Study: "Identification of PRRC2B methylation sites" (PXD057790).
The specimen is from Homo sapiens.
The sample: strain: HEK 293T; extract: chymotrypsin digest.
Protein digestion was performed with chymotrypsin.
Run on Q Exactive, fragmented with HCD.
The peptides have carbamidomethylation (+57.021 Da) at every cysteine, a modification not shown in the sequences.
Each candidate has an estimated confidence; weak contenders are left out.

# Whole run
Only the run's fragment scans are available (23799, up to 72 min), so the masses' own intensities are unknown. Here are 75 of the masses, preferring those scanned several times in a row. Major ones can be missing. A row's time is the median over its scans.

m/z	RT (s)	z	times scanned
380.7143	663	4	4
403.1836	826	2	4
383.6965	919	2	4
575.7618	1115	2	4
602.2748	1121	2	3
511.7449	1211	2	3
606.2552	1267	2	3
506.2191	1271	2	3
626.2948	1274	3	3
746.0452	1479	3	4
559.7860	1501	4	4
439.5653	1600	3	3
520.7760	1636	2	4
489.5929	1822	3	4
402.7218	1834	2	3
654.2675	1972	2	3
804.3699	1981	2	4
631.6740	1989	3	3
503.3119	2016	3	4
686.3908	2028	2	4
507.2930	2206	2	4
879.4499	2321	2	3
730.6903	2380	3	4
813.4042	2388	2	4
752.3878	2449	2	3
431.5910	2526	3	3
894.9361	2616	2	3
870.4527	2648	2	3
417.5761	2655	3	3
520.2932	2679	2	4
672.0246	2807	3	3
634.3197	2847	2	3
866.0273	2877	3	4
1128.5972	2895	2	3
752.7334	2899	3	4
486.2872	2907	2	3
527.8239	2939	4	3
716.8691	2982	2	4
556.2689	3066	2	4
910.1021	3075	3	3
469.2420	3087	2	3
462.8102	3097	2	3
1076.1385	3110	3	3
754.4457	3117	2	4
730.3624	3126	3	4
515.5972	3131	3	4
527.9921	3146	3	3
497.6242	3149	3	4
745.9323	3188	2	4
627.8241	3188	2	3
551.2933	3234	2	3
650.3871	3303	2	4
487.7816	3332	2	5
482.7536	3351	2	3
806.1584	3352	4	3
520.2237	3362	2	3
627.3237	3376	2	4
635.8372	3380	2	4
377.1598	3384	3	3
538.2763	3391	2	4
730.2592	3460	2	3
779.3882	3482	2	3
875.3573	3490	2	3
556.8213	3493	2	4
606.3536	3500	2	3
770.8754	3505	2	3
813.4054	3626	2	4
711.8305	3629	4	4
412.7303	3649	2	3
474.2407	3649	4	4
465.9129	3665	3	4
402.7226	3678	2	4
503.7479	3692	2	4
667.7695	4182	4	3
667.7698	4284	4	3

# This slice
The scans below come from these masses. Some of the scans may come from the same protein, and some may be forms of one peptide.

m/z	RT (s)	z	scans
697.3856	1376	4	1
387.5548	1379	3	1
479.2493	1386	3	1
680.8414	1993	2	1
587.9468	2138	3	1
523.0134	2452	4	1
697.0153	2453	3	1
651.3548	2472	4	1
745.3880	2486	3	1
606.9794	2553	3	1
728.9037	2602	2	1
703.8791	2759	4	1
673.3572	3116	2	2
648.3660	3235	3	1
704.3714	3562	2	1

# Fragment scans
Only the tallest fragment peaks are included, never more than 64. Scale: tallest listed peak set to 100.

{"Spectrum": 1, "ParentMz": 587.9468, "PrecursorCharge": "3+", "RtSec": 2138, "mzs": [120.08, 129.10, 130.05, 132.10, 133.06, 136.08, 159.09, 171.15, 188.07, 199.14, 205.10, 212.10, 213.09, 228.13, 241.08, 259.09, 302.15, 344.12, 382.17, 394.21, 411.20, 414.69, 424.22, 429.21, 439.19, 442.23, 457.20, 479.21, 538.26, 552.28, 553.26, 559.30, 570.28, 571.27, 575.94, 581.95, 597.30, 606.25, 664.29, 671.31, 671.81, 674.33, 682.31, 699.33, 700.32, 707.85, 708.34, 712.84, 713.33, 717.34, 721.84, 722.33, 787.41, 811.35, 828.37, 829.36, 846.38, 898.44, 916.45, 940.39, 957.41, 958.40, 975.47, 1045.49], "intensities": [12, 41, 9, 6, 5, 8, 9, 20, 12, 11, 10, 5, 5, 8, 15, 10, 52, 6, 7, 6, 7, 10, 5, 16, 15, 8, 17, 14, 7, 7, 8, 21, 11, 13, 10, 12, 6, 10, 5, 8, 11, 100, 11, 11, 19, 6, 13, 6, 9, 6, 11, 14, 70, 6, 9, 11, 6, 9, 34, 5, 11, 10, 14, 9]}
Peak annotations:
159.09: imm(W)
205.10: y1
212.10: b2-H2O
213.09: b2-NH3
241.08: int. EE-H2O
259.09: int. EE
302.15: y2
394.21: y6(2+)
414.69: b7-H2O(2+)
442.23: b4-NH3
479.21: b8-H2O(2+)
559.30: y4
571.27: b5-NH3
581.95: precursor-H2O(3+)
671.31: b11-H2O(2+)
671.81: b11-NH3(2+)
674.33: y5
699.33: b6-H2O
700.32: b6-NH3
717.34: b6
721.84: b12-H2O(2+)
722.33: b12-NH3(2+)
787.41: y6
828.37: b7-H2O
829.36: b7-NH3
846.38: b7
898.44: y7-H2O
916.45: y7
957.41: b8-H2O
958.40: b8-NH3
1045.49: y8
Leading candidate: QTKTEEEEIDRTPW
Match confidence: 99%
Protein: Splicing factor 3B subunit 2 (SF3B2, Q13435)

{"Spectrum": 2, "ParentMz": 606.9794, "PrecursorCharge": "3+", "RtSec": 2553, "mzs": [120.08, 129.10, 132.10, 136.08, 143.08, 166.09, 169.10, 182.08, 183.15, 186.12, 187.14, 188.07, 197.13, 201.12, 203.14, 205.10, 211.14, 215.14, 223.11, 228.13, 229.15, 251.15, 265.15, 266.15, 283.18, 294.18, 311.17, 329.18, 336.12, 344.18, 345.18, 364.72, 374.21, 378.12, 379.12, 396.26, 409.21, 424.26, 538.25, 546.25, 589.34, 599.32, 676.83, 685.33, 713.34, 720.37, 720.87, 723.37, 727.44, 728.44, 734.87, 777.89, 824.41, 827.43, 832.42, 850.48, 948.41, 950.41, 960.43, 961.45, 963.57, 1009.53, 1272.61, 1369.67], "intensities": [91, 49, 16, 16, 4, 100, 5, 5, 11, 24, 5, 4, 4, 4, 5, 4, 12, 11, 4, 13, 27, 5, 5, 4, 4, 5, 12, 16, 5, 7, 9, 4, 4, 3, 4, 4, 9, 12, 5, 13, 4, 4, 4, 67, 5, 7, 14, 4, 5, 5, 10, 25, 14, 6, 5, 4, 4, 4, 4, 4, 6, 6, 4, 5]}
Peak annotations:
120.08: imm(F)
136.08: imm(Y)
166.09: y1
169.10: b2-NH3
183.15: int. PL-CO
186.12: b2
197.13: int. PV
211.14: int. PL
265.15: y2
266.15: b3-NH3
283.18: b3
294.18: int. PPV
336.12: int. YGD
374.21: int. PLY
396.26: int. GKPL
409.21: int. PPVD
538.25: int. PPVDE
546.25: int. PLYGD
720.37: b14(2+)
723.37: b7
777.89: b15(2+)
824.41: b8
827.43: b16(2+)
1009.53: b10
Leading candidate: GKPPVDETGKPLYGDVF
Match confidence: 99%
Protein: Splicing factor 3B subunit 2 (SF3B2, Q13435)

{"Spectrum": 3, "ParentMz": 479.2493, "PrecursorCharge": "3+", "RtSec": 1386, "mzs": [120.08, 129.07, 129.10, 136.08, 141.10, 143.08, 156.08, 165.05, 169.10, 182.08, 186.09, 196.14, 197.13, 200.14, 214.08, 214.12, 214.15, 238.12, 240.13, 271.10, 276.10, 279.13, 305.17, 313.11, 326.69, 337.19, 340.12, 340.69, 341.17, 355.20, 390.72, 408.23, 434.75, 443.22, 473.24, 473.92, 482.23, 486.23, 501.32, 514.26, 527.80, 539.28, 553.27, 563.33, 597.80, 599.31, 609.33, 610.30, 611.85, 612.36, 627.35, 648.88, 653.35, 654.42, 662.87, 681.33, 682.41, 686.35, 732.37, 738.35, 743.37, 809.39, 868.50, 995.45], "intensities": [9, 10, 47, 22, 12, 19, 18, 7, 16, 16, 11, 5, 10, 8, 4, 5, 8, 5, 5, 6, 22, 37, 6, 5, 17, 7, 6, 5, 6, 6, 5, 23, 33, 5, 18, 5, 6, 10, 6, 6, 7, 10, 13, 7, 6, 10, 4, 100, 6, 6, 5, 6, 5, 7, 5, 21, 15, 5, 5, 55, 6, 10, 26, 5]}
Peak annotations:
136.08: imm(Y)
182.08: y1
186.09: int. GAG
214.15: a2
305.17: b6-H2O(2+)
340.69: b7-H2O(2+)
341.17: y7(2+)
473.24: precursor-H2O(3+)
482.23: y4
539.28: b5-NH3
553.27: y5
597.80: y13(2+)
599.31: b13(2+)
609.33: b6-H2O
610.30: y6
627.35: b6
681.33: y7
738.35: y8
809.39: y9
995.45: y11
Leading candidate: QLAKDAAGAGARSGY
Match confidence: 99%
Protein: Prolyl 3-hydroxylase 3 (P3H3, Q8IVL6)

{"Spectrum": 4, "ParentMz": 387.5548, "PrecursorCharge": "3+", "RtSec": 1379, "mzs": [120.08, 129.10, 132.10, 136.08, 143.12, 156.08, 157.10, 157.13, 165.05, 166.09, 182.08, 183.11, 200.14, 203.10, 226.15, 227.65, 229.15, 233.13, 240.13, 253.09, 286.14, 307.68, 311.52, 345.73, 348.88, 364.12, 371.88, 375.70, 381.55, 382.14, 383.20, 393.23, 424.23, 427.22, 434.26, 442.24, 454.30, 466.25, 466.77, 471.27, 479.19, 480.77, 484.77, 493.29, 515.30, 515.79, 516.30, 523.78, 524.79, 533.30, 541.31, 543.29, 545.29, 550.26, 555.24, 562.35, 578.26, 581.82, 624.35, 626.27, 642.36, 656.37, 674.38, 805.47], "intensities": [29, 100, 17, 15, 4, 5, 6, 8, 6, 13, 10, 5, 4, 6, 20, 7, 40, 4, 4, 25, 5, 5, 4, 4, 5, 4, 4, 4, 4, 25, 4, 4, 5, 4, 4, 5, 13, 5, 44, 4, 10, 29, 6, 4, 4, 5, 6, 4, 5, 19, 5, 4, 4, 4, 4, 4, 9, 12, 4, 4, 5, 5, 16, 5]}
Peak annotations:
132.10: y1
227.65: y4(2+)
229.15: y2
253.09: b2
348.88: y9(3+)
364.12: b3-H2O
381.55: precursor-NH3(3+)
382.14: b3
454.30: y4
466.25: b8(2+)
479.19: b4
550.26: a5
578.26: b5
Leading candidate: DHEPVKPKPL picked at isotope +1
Match confidence: 99%
Protein: Prolyl 3-hydroxylase 3 (P3H3, Q8IVL6)

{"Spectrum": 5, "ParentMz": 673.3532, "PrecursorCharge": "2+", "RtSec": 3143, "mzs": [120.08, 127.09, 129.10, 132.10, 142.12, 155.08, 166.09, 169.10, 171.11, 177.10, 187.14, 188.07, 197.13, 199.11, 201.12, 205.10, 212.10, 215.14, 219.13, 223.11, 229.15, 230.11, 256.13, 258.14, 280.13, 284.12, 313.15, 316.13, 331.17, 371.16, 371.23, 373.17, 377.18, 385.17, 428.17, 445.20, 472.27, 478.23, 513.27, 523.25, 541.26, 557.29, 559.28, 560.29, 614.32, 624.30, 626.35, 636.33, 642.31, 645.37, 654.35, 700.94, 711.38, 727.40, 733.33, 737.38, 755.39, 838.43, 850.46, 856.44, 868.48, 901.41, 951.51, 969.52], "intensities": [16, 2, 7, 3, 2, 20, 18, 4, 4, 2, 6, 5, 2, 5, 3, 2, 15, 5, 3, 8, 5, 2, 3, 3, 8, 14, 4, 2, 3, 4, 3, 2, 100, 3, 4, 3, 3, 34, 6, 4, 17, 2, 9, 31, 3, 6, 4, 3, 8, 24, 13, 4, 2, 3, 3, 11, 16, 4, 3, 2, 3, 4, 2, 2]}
Peak annotations:
120.08: imm(F)
127.09: int. PG-CO
155.08: int. PG
166.09: y1
169.10: int. PA
171.11: int. GL
187.14: a2
197.13: b2-H2O
199.11: int. TP
205.10: y2-H2O
212.10: int. PGG
215.14: b2
223.11: y2
256.13: int. TPG
258.14: int. SGL
280.13: y3
284.12: int. PAD
313.15: int. TPGG
371.16: int. PADS
371.23: int. SGLI
373.17: int. DSGL
377.18: y4
385.17: int. TPAD
428.17: int. PADSG
478.23: y5
541.26: int. PADSGL
614.32: a7
624.30: b7-H2O
642.31: b7
727.40: a8
737.38: b8-H2O
755.39: b8
850.46: b9-H2O
868.48: b9
951.51: b10-H2O
969.52: b10
Leading candidate: ITPADSGLITPGGF
Match confidence: 99%
Protein: Splicing factor 3B subunit 2 (SF3B2, Q13435)

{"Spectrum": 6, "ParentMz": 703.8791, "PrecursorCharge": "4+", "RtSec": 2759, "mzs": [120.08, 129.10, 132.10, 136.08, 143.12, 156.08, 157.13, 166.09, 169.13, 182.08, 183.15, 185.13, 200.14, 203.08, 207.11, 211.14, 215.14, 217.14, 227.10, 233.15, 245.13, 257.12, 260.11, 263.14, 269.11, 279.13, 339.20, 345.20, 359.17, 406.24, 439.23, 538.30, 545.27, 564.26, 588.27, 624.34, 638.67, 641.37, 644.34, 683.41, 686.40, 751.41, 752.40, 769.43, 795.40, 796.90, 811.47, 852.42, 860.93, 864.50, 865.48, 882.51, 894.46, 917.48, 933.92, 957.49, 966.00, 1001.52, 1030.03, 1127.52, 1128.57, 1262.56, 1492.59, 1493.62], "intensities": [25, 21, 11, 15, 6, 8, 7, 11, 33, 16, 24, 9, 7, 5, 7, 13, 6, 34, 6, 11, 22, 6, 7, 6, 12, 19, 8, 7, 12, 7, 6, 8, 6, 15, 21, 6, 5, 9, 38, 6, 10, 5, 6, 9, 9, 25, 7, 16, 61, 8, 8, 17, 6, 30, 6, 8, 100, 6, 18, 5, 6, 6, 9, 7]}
Peak annotations:
136.08: imm(Y)
157.13: int. LA-CO
182.08: y1
183.15: int. PI-CO
185.13: int. LA
200.14: int. AK
211.14: int. PI
269.11: y2
339.20: int. PIQ
406.24: b8(2+)
624.34: b6-NH3
641.37: b6
644.34: y16(3+)
795.40: y6
796.90: y13(2+)
811.47: b8
852.42: y14-NH3(2+)
860.93: y14(2+)
864.50: b9-H2O
865.48: b9-NH3
882.51: b9
917.48: y15(2+)
957.49: y16-NH3(2+)
966.00: y16(2+)
1001.52: y17(2+)
1030.03: y18(2+)
Leading candidate: QAKLAEIGAPIQGNREELVERLQSY
Match confidence: 90%
Protein: Splicing factor 3B subunit 2 (SF3B2, Q13435)

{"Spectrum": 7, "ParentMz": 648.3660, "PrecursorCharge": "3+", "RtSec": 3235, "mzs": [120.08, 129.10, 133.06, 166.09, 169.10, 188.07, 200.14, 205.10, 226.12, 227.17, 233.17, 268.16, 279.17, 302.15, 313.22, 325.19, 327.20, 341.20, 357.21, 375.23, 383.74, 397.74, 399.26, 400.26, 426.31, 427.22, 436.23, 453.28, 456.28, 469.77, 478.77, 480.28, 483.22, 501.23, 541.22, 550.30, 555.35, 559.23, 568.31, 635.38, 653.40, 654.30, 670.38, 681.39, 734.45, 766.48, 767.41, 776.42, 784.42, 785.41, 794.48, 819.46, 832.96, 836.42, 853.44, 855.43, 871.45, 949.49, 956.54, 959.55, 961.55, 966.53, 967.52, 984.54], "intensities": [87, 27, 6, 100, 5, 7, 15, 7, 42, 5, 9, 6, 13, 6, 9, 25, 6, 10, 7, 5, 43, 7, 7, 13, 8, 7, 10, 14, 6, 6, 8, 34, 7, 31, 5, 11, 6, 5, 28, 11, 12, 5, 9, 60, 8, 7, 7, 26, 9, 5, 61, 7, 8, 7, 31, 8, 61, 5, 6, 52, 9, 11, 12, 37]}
Peak annotations:
120.08: imm(F)
166.09: y1
200.14: b2
226.12: int. PQ
227.17: int. IL
279.17: y2
313.22: b3
325.19: int. PQV
357.21: int. KDI
426.31: b4
427.22: b8-H2O(2+)
436.23: b8(2+)
453.28: int. PQVK
456.28: int. VKDI
480.28: y8(2+)
555.35: b5
568.31: int. PQVKD
635.38: y5
670.38: b6
681.39: int. PQVKDI
734.45: y6
776.42: b14(2+)
784.42: b7
832.96: b15(2+)
853.44: b8-H2O
871.45: b8
956.54: a9
959.55: y8
966.53: b9-H2O
967.52: b9-NH3
984.54: b9
Leading candidate: AKILEDNSIPQVKDIIF
Match confidence: 99%
Protein: Pyruvate dehydrogenase E1 component subunit beta, mitochondrial (PDHB, P11177)

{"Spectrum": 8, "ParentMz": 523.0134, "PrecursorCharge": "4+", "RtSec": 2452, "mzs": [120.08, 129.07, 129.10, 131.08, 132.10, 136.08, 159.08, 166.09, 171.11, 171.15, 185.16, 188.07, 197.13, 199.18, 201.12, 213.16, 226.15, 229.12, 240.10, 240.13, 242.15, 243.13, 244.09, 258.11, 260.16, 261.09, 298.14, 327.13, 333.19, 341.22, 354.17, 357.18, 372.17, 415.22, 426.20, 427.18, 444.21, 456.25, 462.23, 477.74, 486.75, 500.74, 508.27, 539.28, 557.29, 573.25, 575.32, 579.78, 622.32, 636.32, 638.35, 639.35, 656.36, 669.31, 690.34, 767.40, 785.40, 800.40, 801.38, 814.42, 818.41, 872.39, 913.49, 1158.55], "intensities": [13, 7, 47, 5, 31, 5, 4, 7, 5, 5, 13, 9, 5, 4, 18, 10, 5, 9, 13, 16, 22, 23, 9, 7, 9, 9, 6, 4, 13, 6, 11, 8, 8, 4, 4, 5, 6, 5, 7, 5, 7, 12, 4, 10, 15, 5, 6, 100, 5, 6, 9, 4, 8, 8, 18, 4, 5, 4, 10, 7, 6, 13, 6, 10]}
Peak annotations:
131.08: a2
159.08: b2
333.19: y2
357.18: int. DIQ
462.23: y3
477.74: b11-H2O(2+)
486.75: b11(2+)
575.32: y4
579.78: b13(2+)
636.32: b14(2+)
690.34: y5
801.38: y6-NH3
818.41: y6
913.49: y7-H2O
1158.55: b13
Leading candidate: SAKGGRGDVGSADIQDLEKW
Match confidence: 90%
Protein: Signal recognition particle receptor subunit beta (SRPRB, Q9Y5M8)

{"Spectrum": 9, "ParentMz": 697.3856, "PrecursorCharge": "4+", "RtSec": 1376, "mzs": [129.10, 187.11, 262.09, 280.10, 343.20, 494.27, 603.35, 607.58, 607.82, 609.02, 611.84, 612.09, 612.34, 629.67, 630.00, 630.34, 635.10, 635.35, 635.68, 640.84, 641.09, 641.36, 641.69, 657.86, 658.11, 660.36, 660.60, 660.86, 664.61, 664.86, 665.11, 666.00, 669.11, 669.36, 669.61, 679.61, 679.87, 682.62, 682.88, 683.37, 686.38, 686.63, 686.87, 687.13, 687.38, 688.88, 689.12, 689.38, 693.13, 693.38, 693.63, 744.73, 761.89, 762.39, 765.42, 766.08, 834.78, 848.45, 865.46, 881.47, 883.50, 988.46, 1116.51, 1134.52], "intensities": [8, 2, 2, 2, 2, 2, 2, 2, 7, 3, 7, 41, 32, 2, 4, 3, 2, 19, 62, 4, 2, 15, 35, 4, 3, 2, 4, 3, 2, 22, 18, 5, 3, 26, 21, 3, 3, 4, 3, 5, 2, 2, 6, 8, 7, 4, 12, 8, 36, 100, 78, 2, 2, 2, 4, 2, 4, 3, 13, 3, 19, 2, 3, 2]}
Peak annotations: none
Leading candidate: no peptide assigned

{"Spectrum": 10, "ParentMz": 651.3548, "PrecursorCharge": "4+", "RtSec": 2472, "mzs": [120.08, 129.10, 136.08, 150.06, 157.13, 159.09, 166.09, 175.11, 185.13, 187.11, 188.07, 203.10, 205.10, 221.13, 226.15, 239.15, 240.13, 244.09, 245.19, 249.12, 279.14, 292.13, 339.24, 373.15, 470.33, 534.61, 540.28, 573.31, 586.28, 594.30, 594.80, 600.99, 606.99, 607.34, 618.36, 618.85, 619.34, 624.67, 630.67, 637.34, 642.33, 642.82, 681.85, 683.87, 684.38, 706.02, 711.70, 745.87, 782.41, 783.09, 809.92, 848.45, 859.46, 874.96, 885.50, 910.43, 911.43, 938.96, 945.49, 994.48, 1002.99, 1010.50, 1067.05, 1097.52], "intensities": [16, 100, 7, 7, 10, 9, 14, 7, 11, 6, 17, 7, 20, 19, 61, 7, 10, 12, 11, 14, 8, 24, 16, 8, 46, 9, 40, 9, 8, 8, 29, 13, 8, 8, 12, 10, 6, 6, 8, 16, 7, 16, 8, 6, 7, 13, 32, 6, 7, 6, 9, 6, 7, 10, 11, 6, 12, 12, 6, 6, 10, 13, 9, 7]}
Peak annotations:
120.08: b2-H2O(2+)
226.15: b4-H2O(2+)
239.15: b2-H2O
240.13: b2-NH3
245.19: y2
339.24: int. PKL
470.33: y4
540.28: b14(3+)
573.31: b15(3+)
606.99: b16(3+)
618.36: b11(2+)
630.67: b17(3+)
683.87: b12(2+)
684.38: b12(2+) iso1
711.70: b19(3+)
809.92: b14(2+)
859.46: b15(2+)
885.50: y8
945.49: b17(2+)
1067.05: b19(2+)
Leading candidate: KQLVARPDVVEMHDVTAQDPKLL
Match confidence: 90%
Protein: Splicing factor 3B subunit 2 (SF3B2, Q13435)

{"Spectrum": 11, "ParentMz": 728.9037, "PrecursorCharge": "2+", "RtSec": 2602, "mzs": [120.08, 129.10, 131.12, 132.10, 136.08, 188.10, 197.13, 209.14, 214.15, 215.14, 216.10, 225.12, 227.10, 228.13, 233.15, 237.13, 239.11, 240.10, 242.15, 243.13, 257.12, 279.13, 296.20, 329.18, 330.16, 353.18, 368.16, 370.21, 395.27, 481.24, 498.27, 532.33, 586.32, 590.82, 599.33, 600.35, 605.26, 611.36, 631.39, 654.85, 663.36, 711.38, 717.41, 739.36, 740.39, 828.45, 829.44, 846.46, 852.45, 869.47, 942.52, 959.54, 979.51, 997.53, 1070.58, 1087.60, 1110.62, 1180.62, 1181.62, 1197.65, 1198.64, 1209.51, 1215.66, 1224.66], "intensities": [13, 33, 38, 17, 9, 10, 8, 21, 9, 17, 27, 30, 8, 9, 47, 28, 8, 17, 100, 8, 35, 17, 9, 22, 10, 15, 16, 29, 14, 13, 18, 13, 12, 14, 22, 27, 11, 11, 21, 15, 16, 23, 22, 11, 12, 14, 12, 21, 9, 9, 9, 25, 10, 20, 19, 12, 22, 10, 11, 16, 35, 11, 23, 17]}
Peak annotations:
132.10: y1
188.10: int. NT-CO
214.15: a2
215.14: y2-H2O
216.10: int. NT
225.12: b2-NH3
228.13: int. LN
233.15: y2
242.15: b2
243.13: int. LE
257.12: int. QQ
329.18: y3-H2O
330.16: y3-NH3
353.18: b3-NH3
370.21: b3
481.24: b4-NH3
498.27: b4
599.33: y10-H2O(2+)
654.85: b11-NH3(2+)
663.36: b11(2+)
717.41: y6
740.39: b6
828.45: y7-H2O
829.44: y7-NH3
846.46: y7
942.52: y8-NH3
959.54: y8
997.53: b8
1070.58: y9-NH3
1087.60: y9
1110.62: b9
1197.65: y10-H2O
1198.64: y10-NH3
1215.66: y10
1224.66: b10
Leading candidate: IQQQLEKELNTL
Match confidence: 99%
Protein: Signal recognition particle receptor subunit beta (SRPRB, Q9Y5M8)

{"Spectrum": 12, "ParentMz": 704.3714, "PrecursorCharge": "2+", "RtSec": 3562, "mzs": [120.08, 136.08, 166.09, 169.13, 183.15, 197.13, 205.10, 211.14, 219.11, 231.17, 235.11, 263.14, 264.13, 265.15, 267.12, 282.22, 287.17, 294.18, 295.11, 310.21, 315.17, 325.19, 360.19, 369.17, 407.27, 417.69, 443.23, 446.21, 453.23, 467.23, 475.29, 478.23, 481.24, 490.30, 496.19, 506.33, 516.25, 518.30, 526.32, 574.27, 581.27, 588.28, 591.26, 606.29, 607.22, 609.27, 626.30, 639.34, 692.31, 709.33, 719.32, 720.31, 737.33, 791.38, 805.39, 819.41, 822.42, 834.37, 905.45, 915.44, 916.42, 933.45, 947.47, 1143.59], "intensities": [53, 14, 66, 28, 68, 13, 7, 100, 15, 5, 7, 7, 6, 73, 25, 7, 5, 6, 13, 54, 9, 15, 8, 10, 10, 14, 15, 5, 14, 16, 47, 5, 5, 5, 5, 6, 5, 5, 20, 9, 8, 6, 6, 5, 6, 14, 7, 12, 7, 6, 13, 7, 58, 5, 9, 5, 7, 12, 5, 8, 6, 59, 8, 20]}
Peak annotations:
120.08: imm(F)
136.08: imm(Y)
166.09: y1
169.13: int. PV-CO
183.15: int. PI-CO
197.13: int. PV
211.14: int. PI
265.15: y2
267.12: a2
294.18: int. PVP
295.11: b2
310.21: int. VPI
315.17: int. SGGL
325.19: int. QPV
407.27: int. PVPI
475.29: y4
496.19: b5
506.33: int. PVPIV
581.27: a6
591.26: b6-H2O
609.27: b6
709.33: a7
719.32: b7-H2O
720.31: b7-NH3
737.33: b7
834.37: b8
905.45: a9
915.44: b9-H2O
916.42: b9-NH3
933.45: b9
1143.59: b11
Leading candidate: YMSGGLQPVPIVF
Match confidence: 99%
Protein: Pyruvate dehydrogenase E1 component subunit beta, mitochondrial (PDHB, P11177)

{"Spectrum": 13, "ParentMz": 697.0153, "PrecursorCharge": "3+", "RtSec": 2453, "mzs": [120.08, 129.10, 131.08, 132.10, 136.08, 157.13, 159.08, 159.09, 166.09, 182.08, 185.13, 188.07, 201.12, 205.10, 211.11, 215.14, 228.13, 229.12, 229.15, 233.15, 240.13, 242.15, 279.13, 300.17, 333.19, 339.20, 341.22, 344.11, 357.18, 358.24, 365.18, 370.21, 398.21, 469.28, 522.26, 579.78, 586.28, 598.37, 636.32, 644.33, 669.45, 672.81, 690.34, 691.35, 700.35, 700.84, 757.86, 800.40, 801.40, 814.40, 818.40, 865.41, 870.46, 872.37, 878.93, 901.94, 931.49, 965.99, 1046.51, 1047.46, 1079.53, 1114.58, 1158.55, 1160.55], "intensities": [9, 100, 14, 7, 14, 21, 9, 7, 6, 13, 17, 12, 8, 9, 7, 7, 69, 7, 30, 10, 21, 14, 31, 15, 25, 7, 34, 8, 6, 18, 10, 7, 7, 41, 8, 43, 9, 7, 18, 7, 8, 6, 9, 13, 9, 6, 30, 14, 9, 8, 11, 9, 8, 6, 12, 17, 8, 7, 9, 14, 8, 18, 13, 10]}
Same neutral mass as scan 8, in a different charge state and at about the same time. Recurring here: that scan's b2, b13, b13(2+), b14(2+), y2, y5 and y6.
Peak annotations:
131.08: a2
159.08: b2
159.09: imm(W)
205.10: y1
333.19: y2
357.18: int. DIQ
365.18: b8(2+)
522.26: b12(2+)
579.78: b13(2+)
636.32: b14(2+)
644.33: y18(3+)
690.34: y5
691.35: precursor-NH3(3+)
700.35: b15(2+)
757.86: b16(2+)
814.40: b17(2+)
818.40: y6
878.93: b18(2+)
901.94: y17(2+)
931.49: y7
965.99: y18(2+)
1046.51: y8
1158.55: b13
Leading candidate: SAKGGRGDVGSADIQDLEKW
Match confidence: 99%
Protein: Signal recognition particle receptor subunit beta (SRPRB, Q9Y5M8)

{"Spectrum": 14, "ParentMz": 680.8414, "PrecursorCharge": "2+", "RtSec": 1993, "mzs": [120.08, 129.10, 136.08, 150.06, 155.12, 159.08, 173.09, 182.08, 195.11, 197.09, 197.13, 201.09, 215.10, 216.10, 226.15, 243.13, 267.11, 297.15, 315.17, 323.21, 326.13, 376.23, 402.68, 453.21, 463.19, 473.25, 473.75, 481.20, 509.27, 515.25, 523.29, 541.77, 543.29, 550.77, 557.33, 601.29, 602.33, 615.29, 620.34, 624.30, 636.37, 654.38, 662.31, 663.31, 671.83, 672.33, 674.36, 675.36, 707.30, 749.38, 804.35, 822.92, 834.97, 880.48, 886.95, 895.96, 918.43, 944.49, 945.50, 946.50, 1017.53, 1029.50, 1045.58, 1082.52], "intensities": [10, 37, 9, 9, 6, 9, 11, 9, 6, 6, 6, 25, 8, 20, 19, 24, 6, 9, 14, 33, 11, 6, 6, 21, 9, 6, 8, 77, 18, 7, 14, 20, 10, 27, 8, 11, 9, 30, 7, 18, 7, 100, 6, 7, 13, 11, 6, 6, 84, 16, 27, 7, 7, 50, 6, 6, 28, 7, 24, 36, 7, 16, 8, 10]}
Peak annotations:
173.09: int. AE-CO
195.11: int. PP
197.09: b2-H2O
201.09: int. AE
215.10: b2
226.15: int. PK
243.13: y2-H2O
267.11: int. EH
323.21: int. PPK
326.13: b3-H2O
402.68: b7(2+)
453.21: a4
463.19: b4-H2O
481.20: b4
509.27: y9(2+)
515.25: b9(2+)
523.29: int. PPKAE
541.77: b10-H2O(2+)
550.77: b10(2+)
557.33: y5
615.29: b11(2+)
620.34: int. PEPPKA
636.37: y6-H2O
654.38: y6
671.83: precursor-H2O(2+)
672.33: precursor-NH3(2+)
707.30: b6
804.35: b7
880.48: y8
1017.53: y9
1029.50: b9
1082.52: b10-H2O
Leading candidate: (+42.01)-ATEHPEPPKAEL
Match confidence: 99%
Protein: Splicing factor 3B subunit 2 (SF3B2, Q13435)

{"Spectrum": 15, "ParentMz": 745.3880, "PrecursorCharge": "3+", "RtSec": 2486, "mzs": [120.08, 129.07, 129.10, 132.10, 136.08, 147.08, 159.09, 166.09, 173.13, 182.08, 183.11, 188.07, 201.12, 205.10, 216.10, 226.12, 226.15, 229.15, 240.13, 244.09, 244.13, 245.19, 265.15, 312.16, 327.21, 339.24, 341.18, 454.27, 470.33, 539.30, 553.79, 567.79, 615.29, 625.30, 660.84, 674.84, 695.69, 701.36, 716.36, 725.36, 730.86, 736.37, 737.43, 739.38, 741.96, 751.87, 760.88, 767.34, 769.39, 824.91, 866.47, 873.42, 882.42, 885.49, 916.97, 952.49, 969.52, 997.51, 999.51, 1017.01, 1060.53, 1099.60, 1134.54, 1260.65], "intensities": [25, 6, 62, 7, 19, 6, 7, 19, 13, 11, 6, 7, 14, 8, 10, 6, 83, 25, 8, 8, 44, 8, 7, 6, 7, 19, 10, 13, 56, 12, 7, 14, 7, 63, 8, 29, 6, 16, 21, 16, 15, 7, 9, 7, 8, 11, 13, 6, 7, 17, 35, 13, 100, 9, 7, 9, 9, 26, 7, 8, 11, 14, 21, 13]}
Peak annotations:
132.10: y1
173.13: int. VT-CO
183.11: int. VT-H2O
201.12: int. VT
216.10: int. QD-CO
226.15: int. PK
244.09: int. QD
245.19: y2
312.16: int. PDV
327.21: b3
339.24: int. PKL
341.18: int. DPK
454.27: int. DPKL
470.33: y4
539.30: b5
567.79: b10(2+)
625.30: b11(2+)
674.84: b12(2+)
716.36: b13-H2O(2+)
725.36: b13(2+)
737.43: b7
739.38: precursor-NH3(3+)
751.87: b14-H2O(2+)
760.88: b14(2+)
824.91: b15(2+)
866.47: b8
873.42: b16-H2O(2+)
882.42: b16(2+)
969.52: a9
997.51: b9
1099.60: y10
Leading candidate: VARPDVVEMHDVTAQDPKLL picked at isotope +1
Match confidence: 90%
Protein: Splicing factor 3B subunit 2 (SF3B2, Q13435)

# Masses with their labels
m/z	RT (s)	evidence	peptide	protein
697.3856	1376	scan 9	unknown	-
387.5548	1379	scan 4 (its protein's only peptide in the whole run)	DHEPVKPKPL picked at isotope +1	P3H3 (rests on one peptide)
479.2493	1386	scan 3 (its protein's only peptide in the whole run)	QLAKDAAGAGARSGY	P3H3 (rests on one peptide)
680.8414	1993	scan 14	(+42.01)-ATEHPEPPKAEL	SF3B2
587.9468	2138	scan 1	QTKTEEEEIDRTPW	SF3B2
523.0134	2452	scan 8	SAKGGRGDVGSADIQDLEKW	SRPRB
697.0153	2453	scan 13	SAKGGRGDVGSADIQDLEKW	SRPRB
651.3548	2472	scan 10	KQLVARPDVVEMHDVTAQDPKLL	SF3B2
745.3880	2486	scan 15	VARPDVVEMHDVTAQDPKLL picked at isotope +1	SF3B2
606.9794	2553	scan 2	GKPPVDETGKPLYGDVF	SF3B2
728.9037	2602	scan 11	IQQQLEKELNTL	SRPRB
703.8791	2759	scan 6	QAKLAEIGAPIQGNREELVERLQSY	SF3B2
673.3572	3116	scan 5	ITPADSGLITPGGF	SF3B2
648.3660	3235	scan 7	AKILEDNSIPQVKDIIF	PDHB
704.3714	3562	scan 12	YMSGGLQPVPIVF	PDHB

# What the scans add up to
- Scans 1, 2, 5, 6, 10, 14 and 15: 7 peptides of Splicing factor 3B subunit 2 (SF3B2, Q13435). These scans cover residues 2-13, 33-57, 466-488, 671-687, 695-708 and 738-751 of its 895 residues.
- Scans 3 and 4: 2 peptides of Prolyl 3-hydroxylase 3 (P3H3, Q8IVL6). These scans cover residues 431-440 and 483-497 of its 736 residues.
- Scans 7 and 12: 2 peptides of Pyruvate dehydrogenase E1 component subunit beta, mitochondrial (PDHB, P11177). These scans cover residues 132-144 and 335-351 of its 359 residues.
- Scans 8, 11 and 13: 2 peptides of Signal recognition particle receptor subunit beta (SRPRB, Q9Y5M8). These scans cover residues 193-204 and 247-266 of its 271 residues.